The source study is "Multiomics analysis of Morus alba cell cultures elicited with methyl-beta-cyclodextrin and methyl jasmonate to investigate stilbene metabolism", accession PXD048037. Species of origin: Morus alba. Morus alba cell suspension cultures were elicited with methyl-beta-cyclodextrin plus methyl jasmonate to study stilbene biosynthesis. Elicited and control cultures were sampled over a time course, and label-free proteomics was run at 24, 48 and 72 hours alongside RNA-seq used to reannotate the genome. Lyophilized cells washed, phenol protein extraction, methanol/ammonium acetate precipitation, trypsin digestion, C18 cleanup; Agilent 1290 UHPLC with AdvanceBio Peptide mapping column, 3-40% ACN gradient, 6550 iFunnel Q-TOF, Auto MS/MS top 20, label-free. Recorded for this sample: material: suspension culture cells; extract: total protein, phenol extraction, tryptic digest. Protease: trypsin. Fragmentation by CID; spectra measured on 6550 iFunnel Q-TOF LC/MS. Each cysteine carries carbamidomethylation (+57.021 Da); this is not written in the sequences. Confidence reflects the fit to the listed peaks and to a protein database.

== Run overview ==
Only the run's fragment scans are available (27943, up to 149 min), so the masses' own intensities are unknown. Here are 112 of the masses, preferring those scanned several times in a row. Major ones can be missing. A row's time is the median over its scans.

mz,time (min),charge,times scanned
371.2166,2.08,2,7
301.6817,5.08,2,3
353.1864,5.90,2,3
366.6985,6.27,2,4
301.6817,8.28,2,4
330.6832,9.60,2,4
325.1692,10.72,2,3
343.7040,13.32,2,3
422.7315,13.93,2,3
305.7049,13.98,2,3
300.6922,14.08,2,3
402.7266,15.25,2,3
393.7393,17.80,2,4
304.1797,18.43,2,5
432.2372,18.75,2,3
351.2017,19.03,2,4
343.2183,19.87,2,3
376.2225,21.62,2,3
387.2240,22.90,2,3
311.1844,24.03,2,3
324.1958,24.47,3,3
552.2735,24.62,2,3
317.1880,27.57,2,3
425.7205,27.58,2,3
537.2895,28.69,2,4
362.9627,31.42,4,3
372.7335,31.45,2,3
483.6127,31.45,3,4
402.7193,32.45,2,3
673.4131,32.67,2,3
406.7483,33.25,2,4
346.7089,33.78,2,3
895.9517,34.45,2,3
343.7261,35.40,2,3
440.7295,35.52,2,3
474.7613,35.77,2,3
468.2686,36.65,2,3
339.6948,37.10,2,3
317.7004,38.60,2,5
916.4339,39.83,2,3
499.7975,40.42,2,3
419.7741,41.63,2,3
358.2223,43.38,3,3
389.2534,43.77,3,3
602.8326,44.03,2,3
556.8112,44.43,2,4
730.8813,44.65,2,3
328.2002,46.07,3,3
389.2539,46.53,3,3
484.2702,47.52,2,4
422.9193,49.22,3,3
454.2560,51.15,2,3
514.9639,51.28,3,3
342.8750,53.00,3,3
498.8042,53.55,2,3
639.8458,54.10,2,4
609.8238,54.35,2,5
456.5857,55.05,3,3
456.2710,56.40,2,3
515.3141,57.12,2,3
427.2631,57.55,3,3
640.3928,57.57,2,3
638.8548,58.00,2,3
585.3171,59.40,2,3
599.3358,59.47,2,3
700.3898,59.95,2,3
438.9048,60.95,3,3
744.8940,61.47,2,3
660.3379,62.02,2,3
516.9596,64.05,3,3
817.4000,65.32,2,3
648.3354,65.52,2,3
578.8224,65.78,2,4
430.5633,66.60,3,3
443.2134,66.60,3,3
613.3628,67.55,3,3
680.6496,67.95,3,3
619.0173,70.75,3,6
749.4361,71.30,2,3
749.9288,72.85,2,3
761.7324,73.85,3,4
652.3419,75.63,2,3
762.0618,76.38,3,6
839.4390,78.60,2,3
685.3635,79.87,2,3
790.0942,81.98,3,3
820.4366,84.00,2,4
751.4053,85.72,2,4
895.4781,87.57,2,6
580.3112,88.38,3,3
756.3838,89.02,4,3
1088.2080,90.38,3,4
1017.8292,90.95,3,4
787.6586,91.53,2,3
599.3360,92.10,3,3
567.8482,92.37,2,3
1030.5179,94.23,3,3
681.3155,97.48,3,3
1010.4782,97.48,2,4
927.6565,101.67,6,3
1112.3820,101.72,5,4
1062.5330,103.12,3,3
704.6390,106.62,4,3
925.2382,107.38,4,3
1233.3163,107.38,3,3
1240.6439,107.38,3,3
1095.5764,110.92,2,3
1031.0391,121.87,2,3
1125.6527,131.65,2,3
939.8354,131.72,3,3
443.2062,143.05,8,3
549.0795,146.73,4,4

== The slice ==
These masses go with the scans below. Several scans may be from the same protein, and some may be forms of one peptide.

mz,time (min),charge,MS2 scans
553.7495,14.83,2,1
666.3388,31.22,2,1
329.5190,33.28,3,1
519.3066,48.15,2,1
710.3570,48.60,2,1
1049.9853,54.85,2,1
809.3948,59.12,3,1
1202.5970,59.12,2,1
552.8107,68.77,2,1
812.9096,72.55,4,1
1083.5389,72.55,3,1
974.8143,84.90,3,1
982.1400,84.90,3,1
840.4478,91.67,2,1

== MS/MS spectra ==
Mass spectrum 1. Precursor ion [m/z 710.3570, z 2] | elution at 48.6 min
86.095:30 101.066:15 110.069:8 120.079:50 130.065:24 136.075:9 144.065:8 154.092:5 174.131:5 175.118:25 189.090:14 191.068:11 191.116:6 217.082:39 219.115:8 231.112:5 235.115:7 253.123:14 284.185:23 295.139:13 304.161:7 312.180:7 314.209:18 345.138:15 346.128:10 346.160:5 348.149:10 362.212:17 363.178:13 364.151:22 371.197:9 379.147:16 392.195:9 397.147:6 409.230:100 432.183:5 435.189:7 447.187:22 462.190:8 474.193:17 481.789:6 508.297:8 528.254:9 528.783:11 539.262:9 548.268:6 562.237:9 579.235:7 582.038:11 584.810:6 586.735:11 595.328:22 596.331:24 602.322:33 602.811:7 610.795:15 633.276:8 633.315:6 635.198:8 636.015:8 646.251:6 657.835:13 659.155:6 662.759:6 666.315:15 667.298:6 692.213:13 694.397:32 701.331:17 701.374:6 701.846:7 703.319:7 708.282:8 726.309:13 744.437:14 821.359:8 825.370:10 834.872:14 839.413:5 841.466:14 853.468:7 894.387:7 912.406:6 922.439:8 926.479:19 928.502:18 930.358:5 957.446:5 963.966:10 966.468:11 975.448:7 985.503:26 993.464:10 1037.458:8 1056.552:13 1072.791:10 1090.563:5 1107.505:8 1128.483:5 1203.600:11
Interpreted peaks:
imm(H): 110.069
imm(F): 120.079
y1: 175.118
a2: 189.090
b2: 217.082
y2: 312.180
b3: 364.151
y3: 409.230
b4: 435.189
b5-H2O: 474.193
y4: 508.297
y10++: 528.783
b6: 579.235
y5: 595.328
y11++: 602.322
y12-H2O++: 657.835
y6: 694.397
p-NH3++: 701.846
b7: 726.309
b8: 825.370
y7: 841.466
b9-H2O: 894.387
b9: 912.406
y8: 928.502
y9: 985.503
b10-H2O: 993.464
y10: 1056.552
Top candidate: SEFAGSFVSVPHR - secure, 99%
From: Polyphenol oxidase (L484_012131, W9RDC2, Morus notabilis)

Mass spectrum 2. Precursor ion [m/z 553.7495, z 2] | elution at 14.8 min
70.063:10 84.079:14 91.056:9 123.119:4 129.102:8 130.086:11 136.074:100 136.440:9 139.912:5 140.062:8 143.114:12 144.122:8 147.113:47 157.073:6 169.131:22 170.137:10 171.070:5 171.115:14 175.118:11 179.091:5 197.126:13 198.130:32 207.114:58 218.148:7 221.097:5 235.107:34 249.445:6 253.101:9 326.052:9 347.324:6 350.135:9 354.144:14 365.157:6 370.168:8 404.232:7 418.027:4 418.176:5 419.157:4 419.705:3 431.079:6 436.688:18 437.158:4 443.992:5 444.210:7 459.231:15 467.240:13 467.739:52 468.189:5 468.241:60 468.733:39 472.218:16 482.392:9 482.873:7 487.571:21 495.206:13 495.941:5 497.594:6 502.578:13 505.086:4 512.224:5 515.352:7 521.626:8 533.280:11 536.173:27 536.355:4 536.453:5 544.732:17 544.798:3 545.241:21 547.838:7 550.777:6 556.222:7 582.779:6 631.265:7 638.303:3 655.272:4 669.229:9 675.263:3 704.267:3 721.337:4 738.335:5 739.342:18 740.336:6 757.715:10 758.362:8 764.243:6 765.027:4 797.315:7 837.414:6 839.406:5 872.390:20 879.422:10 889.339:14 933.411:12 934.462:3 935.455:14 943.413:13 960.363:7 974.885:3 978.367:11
Interpreted peaks:
y1-H2O: 129.102
y1-NH3: 130.086
imm(Y): 136.074
y1: 147.113
a2: 207.114
y2: 218.148
b2: 235.107
b3: 350.135
internal SHE: 354.144
y3: 404.232
b4-H2O: 419.157
y8++: 472.218
y4: 533.280
p-NH3++: 545.241
b5-H2O: 556.222
y6-H2O: 739.342
y6-NH3: 740.336
y7: 872.390
b7: 889.339
y8: 943.413
Top candidate: YADSHEWAK - secure, 99%
From: Glycine cleavage system H protein (L484_009633, W9RF35, Morus notabilis)

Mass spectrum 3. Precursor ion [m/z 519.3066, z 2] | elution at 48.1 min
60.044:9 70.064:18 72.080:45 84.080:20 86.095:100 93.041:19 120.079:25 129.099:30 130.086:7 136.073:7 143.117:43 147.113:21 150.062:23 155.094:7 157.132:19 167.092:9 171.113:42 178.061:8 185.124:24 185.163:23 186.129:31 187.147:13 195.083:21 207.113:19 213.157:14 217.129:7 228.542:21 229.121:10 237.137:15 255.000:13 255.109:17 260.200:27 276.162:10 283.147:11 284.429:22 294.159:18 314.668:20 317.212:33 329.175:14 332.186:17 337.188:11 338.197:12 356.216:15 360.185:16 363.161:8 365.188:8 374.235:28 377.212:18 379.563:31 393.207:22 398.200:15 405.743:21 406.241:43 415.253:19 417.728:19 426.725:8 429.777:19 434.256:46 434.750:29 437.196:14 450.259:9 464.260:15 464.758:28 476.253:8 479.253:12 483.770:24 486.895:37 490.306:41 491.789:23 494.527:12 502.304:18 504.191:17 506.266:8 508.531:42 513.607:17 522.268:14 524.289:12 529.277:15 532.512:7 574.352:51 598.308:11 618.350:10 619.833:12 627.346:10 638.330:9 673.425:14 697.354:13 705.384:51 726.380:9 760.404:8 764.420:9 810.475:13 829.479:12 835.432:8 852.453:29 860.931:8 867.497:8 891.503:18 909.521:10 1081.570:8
Interpreted peaks:
imm(S): 60.044
imm(V): 72.080
imm(K-NH3): 84.080
imm(L/I): 86.095
y1-NH3: 130.086
a2: 143.117
y1: 147.113
b2: 171.113
y2: 260.200
y3: 317.212
b4: 365.188
y4: 374.235
y8++: 405.743
y9++: 434.256
b5: 464.260
y6: 574.352
y7: 673.425
b9-H2O: 760.404
y8: 810.475
y9: 867.497
b10: 891.503
Top candidate: GIGHVSIGGLK - secure, 99%
From: Polyphenol oxidase (L484_012131, W9RDC2, Morus notabilis)

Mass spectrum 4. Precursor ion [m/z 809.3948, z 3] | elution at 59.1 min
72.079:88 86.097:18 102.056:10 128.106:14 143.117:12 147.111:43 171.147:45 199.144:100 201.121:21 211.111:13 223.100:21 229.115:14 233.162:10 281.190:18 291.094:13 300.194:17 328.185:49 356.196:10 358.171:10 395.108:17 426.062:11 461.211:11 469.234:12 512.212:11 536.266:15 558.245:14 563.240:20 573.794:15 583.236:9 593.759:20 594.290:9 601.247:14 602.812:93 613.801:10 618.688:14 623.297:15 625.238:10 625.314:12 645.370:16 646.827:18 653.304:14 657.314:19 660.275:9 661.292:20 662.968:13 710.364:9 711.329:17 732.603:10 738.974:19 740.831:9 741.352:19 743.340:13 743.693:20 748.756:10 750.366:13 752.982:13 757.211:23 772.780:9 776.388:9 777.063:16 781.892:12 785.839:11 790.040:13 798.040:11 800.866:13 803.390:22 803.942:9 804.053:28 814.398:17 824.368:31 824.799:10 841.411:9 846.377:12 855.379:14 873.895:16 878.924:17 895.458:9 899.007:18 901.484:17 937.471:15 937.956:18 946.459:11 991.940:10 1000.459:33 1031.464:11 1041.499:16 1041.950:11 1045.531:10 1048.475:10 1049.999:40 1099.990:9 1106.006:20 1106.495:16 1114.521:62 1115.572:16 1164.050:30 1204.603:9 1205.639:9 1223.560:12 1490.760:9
Interpreted peaks:
imm(V): 72.079
imm(L/I): 86.097
imm(E): 102.056
y1: 147.111
a2: 171.147
b2: 199.144
y3-H2O++: 211.111
a3: 300.194
b3: 328.185
y8++: 469.234
y4: 536.266
y11-NH3++: 594.290
y11++: 602.812
y5: 623.297
b6-NH3: 653.304
p-H2O+++: 803.390
y7: 824.368
y16++: 878.924
y8: 937.471
y18-NH3++: 991.940
y18++: 1000.459
b9-NH3: 1031.464
y19-NH3++: 1041.499
b9: 1048.475
y19++: 1049.999
y20-NH3++: 1106.006
y20++: 1114.521
y21++: 1164.050
y11: 1204.603
Top candidate: VVEVNEELNSSPGLINSSPYEK with a sodium ion in place of a proton (+21.982 Da); the site is not settled - probable, 90%
From: Glycine cleavage system H protein (L484_009633, W9RF35, Morus notabilis)

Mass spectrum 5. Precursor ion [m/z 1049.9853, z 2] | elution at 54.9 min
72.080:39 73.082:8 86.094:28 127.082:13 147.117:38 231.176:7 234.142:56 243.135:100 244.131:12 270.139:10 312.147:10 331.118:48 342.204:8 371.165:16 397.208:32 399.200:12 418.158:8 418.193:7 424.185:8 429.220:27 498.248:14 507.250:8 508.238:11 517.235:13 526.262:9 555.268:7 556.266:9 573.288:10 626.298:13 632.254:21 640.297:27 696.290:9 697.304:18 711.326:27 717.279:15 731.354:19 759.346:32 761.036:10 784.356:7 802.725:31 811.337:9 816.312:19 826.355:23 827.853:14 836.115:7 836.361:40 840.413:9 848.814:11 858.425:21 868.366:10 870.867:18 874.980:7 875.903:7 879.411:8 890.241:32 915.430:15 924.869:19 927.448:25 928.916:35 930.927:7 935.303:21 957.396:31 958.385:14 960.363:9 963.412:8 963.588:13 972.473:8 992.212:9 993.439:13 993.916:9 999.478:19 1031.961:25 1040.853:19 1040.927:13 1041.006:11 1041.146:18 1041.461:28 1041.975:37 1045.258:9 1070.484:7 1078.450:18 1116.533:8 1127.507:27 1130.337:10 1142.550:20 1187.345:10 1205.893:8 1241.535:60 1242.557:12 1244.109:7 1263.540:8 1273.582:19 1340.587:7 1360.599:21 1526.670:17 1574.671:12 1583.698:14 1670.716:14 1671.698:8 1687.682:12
Interpreted peaks:
imm(V): 72.080
imm(V) 13C: 73.082
imm(L/I): 86.094
y2: 234.142
b2: 243.135
b3: 342.204
y3: 397.208
b5-H2O: 498.248
y4-H2O: 507.250
y4-NH3: 508.238
b6-H2O: 555.268
b6: 573.288
y5: 640.297
y6: 711.326
a8: 731.354
b8: 759.346
y7: 826.355
b9-H2O: 840.413
b9: 858.425
y17-NH3++: 870.867
y18++: 928.916
y8: 957.396
b10: 972.473
y19++: 993.439
p-NH3++: 1041.461
y9: 1070.484
y10: 1127.507
b12: 1142.550
y11: 1241.535
y14: 1526.670
b16: 1574.671
y15: 1583.698
y16: 1670.716
Top candidate: LEVSSGGEVNGLMDADQYSK - secure, 99%
From: Glycine cleavage system H protein (L484_009633, W9RF35, Morus notabilis)

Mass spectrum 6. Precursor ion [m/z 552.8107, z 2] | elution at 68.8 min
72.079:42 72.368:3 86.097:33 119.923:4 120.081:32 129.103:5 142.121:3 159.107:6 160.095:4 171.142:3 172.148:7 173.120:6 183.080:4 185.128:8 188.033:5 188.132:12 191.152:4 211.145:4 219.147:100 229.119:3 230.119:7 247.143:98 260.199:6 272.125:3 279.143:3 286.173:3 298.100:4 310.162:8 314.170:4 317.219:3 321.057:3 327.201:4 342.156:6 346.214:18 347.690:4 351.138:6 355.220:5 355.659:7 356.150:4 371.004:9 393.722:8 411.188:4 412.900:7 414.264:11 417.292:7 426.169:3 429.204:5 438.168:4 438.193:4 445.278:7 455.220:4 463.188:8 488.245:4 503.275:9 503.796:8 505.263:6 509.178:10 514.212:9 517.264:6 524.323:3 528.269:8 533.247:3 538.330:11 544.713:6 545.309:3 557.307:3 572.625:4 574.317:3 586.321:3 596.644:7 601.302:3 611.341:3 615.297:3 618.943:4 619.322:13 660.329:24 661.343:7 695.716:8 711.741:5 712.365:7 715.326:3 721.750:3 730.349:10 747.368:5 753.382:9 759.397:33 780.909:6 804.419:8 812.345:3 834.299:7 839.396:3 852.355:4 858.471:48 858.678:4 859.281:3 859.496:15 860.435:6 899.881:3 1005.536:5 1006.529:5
Interpreted peaks:
imm(V): 72.079
imm(L/I): 86.097
imm(F): 120.081
y1-H2O: 129.103
a2: 219.147
b2: 247.143
y2: 260.199
internal VVD: 314.170
y3: 317.219
b3: 346.214
y4: 414.264
b4: 445.278
y9++: 503.275
y5: 545.309
y6: 660.329
y7: 759.397
y8: 858.471
y9: 1005.536
Top candidate: VFVVDMPGLK - secure, 99%
From: SHSP domain-containing protein (L484_003777, W9QZZ7, Morus notabilis)

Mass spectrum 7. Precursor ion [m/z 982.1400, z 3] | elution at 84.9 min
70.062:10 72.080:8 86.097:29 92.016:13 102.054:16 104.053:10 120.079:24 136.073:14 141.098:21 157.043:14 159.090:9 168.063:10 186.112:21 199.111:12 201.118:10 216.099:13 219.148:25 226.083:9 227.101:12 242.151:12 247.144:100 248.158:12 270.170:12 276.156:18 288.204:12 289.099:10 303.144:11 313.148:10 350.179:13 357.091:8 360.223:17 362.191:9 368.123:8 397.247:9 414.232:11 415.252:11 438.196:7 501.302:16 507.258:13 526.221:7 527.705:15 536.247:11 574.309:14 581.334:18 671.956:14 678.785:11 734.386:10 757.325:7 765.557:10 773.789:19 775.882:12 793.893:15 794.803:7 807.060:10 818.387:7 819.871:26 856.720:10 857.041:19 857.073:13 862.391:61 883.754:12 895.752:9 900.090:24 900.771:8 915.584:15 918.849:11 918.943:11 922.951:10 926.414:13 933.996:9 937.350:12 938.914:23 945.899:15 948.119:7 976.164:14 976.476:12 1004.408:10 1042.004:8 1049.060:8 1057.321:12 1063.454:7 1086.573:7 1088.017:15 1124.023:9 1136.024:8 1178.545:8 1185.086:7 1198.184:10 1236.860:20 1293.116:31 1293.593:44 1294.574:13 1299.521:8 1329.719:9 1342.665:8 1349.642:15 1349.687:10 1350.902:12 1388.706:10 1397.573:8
Interpreted peaks: none
Top candidate: unassigned

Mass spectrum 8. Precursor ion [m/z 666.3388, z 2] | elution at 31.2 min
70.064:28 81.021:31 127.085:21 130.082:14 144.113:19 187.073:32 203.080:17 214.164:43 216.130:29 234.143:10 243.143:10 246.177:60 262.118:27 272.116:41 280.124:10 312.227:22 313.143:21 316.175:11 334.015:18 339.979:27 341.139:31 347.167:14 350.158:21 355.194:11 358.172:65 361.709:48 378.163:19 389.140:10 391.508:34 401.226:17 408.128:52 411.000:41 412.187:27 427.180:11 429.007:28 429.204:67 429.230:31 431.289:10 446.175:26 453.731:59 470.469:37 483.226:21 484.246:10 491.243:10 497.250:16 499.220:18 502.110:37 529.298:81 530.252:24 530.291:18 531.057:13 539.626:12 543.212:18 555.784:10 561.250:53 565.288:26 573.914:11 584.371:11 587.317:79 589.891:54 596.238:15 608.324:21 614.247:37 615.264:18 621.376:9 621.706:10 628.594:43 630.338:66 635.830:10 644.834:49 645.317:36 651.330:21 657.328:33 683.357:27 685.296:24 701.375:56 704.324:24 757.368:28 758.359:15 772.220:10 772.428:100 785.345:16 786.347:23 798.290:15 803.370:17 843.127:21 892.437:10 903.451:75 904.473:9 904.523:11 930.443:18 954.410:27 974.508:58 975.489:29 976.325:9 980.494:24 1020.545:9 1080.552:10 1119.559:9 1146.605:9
Interpreted peaks:
imm(P): 70.064
b2: 187.073
y2: 246.177
b3: 358.172
b4-NH3: 412.187
b4: 429.204
y5: 529.298
y6: 630.338
p-H2O++: 657.328
b7-NH3: 685.296
y7: 701.375
y8: 772.428
b8-NH3: 786.347
b8: 803.370
y9: 903.451
y10: 974.508
Top candidate: DAK(+43.01)AMAATPADVK - probable, 90%
From: SHSP domain-containing protein (L484_003777, W9QZZ7, Morus notabilis)

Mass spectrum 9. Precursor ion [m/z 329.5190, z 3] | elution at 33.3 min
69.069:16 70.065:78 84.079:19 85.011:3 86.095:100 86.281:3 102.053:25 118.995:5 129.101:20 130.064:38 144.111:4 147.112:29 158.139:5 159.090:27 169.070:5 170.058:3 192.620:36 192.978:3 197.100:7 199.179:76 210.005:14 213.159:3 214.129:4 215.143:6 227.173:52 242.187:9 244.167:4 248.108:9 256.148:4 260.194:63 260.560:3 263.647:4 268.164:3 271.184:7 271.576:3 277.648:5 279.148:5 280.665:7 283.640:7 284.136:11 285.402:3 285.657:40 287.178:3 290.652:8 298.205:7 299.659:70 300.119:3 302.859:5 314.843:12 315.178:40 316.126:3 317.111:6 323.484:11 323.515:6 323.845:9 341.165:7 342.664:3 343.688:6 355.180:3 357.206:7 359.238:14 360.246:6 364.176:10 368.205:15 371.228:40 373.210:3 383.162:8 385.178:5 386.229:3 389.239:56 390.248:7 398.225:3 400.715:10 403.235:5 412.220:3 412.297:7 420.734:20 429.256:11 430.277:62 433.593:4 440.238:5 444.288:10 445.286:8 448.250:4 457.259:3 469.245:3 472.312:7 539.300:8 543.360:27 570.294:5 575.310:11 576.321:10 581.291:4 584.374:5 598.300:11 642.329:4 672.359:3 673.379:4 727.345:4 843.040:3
Interpreted peaks:
imm(P): 70.065
imm(K-NH3): 84.079
imm(L/I): 86.095
imm(E): 102.053
y1-H2O: 129.101
y1: 147.112
imm(W): 159.090
b2-NH3: 197.100
b2: 214.129
y2: 260.194
internal PW: 284.136
a3: 287.178
b5-H2O++: 290.652
b5++: 299.659
b3: 315.178
internal WE: 316.126
p-H2O+++: 323.515
p-NH3+++: 323.845
b6-H2O++: 355.180
b6++: 364.176
y3-H2O: 371.228
y3: 389.239
b4: 412.220
y4: 575.310
b5-NH3: 581.291
b5: 598.300
y5: 672.359
b6: 727.345
Top candidate: GRTPWEIK - secure, 99%
From: SHSP domain-containing protein (L484_027612, W9RCI5, Morus notabilis)

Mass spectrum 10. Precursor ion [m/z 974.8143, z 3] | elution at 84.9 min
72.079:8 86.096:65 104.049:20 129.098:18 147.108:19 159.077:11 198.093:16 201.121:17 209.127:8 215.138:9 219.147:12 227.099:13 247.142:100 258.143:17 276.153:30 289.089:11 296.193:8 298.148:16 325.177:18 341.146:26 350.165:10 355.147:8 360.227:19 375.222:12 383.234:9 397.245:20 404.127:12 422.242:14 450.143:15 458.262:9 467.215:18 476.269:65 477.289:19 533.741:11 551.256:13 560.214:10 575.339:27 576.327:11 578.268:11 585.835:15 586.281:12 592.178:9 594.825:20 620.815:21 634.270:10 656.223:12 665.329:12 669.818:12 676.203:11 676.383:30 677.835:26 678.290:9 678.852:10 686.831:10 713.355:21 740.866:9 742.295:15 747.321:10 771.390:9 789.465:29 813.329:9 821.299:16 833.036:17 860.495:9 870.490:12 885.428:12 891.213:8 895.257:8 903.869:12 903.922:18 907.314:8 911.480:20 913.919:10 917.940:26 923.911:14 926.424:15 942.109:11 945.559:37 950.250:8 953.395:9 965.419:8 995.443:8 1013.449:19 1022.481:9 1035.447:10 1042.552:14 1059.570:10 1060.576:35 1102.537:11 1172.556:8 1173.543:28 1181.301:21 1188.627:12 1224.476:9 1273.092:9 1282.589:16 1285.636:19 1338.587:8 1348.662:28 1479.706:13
Interpreted peaks:
imm(V): 72.079
imm(L/I): 86.096
imm(M): 104.049
a2: 219.147
b2: 247.142
y2-H2O: 258.143
y2: 276.153
internal PEN: 341.146
b3: 360.227
y3: 375.222
internal SAMC: 450.143
y4-H2O: 458.262
y4: 476.269
y5: 575.339
y11++: 594.825
y6: 676.383
b7: 771.390
y7: 789.465
b8: 885.428
y9: 945.559
y10-H2O: 1042.552
y10: 1060.576
b11: 1172.556
y11: 1188.627
y24-H2O++: 1273.092
b12: 1285.636
y12: 1348.662
y13: 1479.706
Top candidate: FVLPENANTDAISAMCQDGVLTVTVEK - secure, 99%
From: SHSP domain-containing protein (L484_003777, W9QZZ7, Morus notabilis)

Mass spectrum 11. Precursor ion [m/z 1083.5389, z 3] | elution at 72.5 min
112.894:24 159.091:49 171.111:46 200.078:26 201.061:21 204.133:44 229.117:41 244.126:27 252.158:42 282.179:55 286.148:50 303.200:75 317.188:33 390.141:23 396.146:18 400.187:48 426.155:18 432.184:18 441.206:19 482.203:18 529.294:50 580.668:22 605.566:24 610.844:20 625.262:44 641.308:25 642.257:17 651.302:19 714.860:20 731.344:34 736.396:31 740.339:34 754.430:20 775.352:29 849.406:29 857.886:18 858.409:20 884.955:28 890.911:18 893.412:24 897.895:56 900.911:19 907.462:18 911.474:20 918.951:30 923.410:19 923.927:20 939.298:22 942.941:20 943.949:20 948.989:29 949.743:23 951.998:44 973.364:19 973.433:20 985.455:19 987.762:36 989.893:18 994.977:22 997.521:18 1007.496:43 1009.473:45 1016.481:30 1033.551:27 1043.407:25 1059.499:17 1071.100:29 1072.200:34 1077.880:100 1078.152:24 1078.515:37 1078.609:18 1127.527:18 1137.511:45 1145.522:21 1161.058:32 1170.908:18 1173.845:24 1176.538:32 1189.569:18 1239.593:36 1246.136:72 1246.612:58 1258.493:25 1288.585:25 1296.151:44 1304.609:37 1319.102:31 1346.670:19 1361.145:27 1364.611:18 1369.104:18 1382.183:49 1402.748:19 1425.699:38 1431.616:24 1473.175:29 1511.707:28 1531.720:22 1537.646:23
Interpreted peaks:
y2: 204.133
b2: 229.117
y3: 303.200
b4: 400.187
y5: 529.294
b13++: 641.308
b17-H2O++: 857.886
y16++: 884.955
b19-H2O++: 942.941
y17++: 948.989
y29+++: 1007.496
b20++: 1009.473
y9: 1033.551
p-NH3+++: 1077.880
b12-NH3: 1127.527
y21++: 1161.058
b24++: 1239.593
y23++: 1246.136
Top candidate: VEGNSATVGITDHAQDHLGDVVYVELPEVGK - probable, 90%
From: Glycine cleavage system H protein (L484_009633, W9RF35, Morus notabilis)

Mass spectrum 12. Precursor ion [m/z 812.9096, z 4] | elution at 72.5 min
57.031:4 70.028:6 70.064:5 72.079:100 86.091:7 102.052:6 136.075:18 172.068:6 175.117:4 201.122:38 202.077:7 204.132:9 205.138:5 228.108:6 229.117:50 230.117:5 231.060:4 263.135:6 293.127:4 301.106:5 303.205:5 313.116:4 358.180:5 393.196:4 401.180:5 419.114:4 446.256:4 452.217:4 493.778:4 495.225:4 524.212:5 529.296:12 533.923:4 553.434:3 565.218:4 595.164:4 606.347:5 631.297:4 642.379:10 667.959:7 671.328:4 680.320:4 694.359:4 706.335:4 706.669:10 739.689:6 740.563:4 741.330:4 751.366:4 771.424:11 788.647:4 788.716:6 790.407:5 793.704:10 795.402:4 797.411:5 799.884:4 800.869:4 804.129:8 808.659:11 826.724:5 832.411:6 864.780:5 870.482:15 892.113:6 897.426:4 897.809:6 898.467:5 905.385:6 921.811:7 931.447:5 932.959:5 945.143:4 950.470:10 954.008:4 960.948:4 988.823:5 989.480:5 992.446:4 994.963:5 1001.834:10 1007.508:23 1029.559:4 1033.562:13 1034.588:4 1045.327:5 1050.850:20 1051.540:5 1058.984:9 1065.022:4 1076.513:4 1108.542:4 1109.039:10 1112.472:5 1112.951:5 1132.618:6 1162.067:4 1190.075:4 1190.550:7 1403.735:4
Same neutral mass as scan 11, at another charge and at about the same time. Recurring here: that scan's b2, y2, y3, y5, y9 and y29+++.
Interpreted peaks:
imm(P): 70.064
imm(V): 72.079
imm(Y): 136.075
a2: 201.122
y2: 204.132
b2: 229.117
internal VY: 263.135
y3: 303.205
y5: 529.296
y6: 642.379
b21+++: 706.335
b21+++ 13C: 706.669
b8-NH3: 741.330
y7: 771.424
b23+++: 793.704
p-NH3++++: 808.659
b24+++: 826.724
y8: 870.482
y25+++: 897.809
y27+++: 950.470
y29+++: 1007.508
y9: 1033.562
b21++: 1058.984
b22++: 1108.542
b22++ 13C: 1109.039
y10: 1132.618
b23++: 1190.075
y13: 1403.735
Top candidate: VEGNSATVGITDHAQDHLGDVVYVELPEVGK - probable, 90%
From: Glycine cleavage system H protein (L484_009633, W9RF35, Morus notabilis)

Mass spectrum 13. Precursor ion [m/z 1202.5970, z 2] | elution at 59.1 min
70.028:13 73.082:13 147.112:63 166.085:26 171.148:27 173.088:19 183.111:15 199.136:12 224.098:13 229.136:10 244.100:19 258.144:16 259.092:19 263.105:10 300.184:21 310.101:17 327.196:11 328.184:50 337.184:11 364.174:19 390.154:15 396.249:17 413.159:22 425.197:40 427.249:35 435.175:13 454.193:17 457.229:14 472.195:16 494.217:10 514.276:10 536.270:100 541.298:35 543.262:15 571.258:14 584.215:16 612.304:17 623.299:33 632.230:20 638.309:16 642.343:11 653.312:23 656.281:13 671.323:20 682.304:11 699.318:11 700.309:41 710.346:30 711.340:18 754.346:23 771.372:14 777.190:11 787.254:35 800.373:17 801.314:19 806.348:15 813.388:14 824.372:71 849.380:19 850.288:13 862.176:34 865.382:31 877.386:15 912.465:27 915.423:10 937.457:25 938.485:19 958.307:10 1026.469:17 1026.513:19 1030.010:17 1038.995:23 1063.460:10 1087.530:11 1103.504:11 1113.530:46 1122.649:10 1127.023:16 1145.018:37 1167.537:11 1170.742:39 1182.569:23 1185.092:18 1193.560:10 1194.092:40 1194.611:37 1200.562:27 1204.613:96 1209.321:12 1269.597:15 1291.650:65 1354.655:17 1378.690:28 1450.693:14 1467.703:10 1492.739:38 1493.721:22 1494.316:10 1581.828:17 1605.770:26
Compared with scan 4, this peptide measures about 21.98 Da lighter. Shared peaks include scan 4's b3, y1, y4, y5, y7, y8 and y11. Moved by the same mass, divided by the ion's charge: scan 4's b9 to 1026.513, y19++ to 1038.995, y20++ to 1103.504.
Interpreted peaks:
y1: 147.112
a2: 171.148
y2-H2O: 258.144
internal EE: 259.092
a3: 300.184
b3: 328.184
b4: 427.249
y4: 536.270
b5: 541.298
y5: 623.299
b6-NH3: 653.312
y6: 710.346
y7-H2O: 806.348
y7: 824.372
b8: 912.465
y8: 937.457
b9: 1026.513
y19-H2O++: 1030.010
y19++: 1038.995
y20++: 1103.504
b10: 1113.530
b11-H2O: 1182.569
p-NH3++: 1194.092
b11: 1200.562
y11: 1204.613
y12: 1291.650
b13: 1354.655
y13: 1378.690
b14-NH3: 1450.693
b14: 1467.703
y14: 1492.739
y15: 1605.770
Top candidate: VVEVNEELNSSPGLINSSPYEK - secure, 99%
From: Glycine cleavage system H protein (L484_009633, W9RF35, Morus notabilis)

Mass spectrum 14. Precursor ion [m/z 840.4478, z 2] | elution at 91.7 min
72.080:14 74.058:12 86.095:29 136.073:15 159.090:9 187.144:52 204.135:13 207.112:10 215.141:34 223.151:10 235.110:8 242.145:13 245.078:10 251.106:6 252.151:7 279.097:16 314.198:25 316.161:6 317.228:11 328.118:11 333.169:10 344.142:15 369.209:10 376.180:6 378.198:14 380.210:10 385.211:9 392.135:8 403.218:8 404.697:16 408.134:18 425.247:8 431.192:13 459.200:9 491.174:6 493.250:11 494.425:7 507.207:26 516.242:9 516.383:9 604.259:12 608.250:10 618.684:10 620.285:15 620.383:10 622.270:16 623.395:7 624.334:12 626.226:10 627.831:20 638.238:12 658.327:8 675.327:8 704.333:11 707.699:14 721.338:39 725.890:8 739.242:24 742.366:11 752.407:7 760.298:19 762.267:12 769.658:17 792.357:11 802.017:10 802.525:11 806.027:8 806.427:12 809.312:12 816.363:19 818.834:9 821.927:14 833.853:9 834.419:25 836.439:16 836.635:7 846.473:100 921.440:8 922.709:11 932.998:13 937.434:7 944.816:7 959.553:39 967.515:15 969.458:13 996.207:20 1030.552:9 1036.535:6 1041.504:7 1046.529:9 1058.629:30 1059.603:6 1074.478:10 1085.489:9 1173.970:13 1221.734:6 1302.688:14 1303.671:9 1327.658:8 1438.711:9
Interpreted peaks:
imm(V): 72.080
imm(L/I): 86.095
a2: 187.144
y2: 204.135
b2: 215.141
internal DEV: 344.142
b3: 378.198
internal PAFD: 431.192
internal YDEV: 507.207
b5-H2O: 604.259
b5: 622.270
b6: 721.338
a7: 806.427
b7: 834.419
y8: 846.473
y9: 959.553
y10: 1058.629
y12: 1302.688
Top candidate: TLYDEVIPAFDVLGK - probable, 90%
From: Putative oxidoreductase (L484_027144, W9S144, Morus notabilis)

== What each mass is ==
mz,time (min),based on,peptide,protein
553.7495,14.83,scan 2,YADSHEWAK,Glycine cleavage system H protein (W9RF35)
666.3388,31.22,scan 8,DAK(+43.01)AMAATPADVK,SHSP domain-containing protein (W9QZZ7)
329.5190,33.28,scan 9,GRTPWEIK,SHSP domain-containing protein (W9RCI5)
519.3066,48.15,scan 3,GIGHVSIGGLK,Polyphenol oxidase (W9RDC2)
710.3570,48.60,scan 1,SEFAGSFVSVPHR,Polyphenol oxidase (W9RDC2)
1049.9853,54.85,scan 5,LEVSSGGEVNGLMDADQYSK,Glycine cleavage system H protein (W9RF35)
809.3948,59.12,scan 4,"VVEVNEELNSSPGLINSSPYEK, carrying a sodium ion in place of a proton (+21.982 Da) at an undetermined site",Glycine cleavage system H protein (W9RF35)
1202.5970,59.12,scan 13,VVEVNEELNSSPGLINSSPYEK,Glycine cleavage system H protein (W9RF35)
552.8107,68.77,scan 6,VFVVDMPGLK,SHSP domain-containing protein (W9QZZ7)
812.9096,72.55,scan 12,VEGNSATVGITDHAQDHLGDVVYVELPEVGK,Glycine cleavage system H protein (W9RF35)
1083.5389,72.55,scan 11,VEGNSATVGITDHAQDHLGDVVYVELPEVGK,Glycine cleavage system H protein (W9RF35)
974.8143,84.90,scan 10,FVLPENANTDAISAMCQDGVLTVTVEK,SHSP domain-containing protein (W9QZZ7)
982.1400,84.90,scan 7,no label,-
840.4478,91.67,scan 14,TLYDEVIPAFDVLGK,Putative oxidoreductase (W9S144)

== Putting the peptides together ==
- Scans 1 and 3: 2 peptides of Polyphenol oxidase (L484_012131, W9RDC2, Morus notabilis). These scans cover residues 535-547 and 586-596 of its 601 residues.
- Scans 2, 4, 5, 11, 12 and 13: 4 peptides of Glycine cleavage system H protein (L484_009633, W9RF35, Morus notabilis). These scans cover residues 33-72, 100-121 and 127-146 of its 155 residues.
- Scans 6, 8 and 10: 3 peptides of SHSP domain-containing protein (L484_003777, W9QZZ7, Morus notabilis). These scans cover residues 43-55, 62-71 and 116-142 of its 159 residues.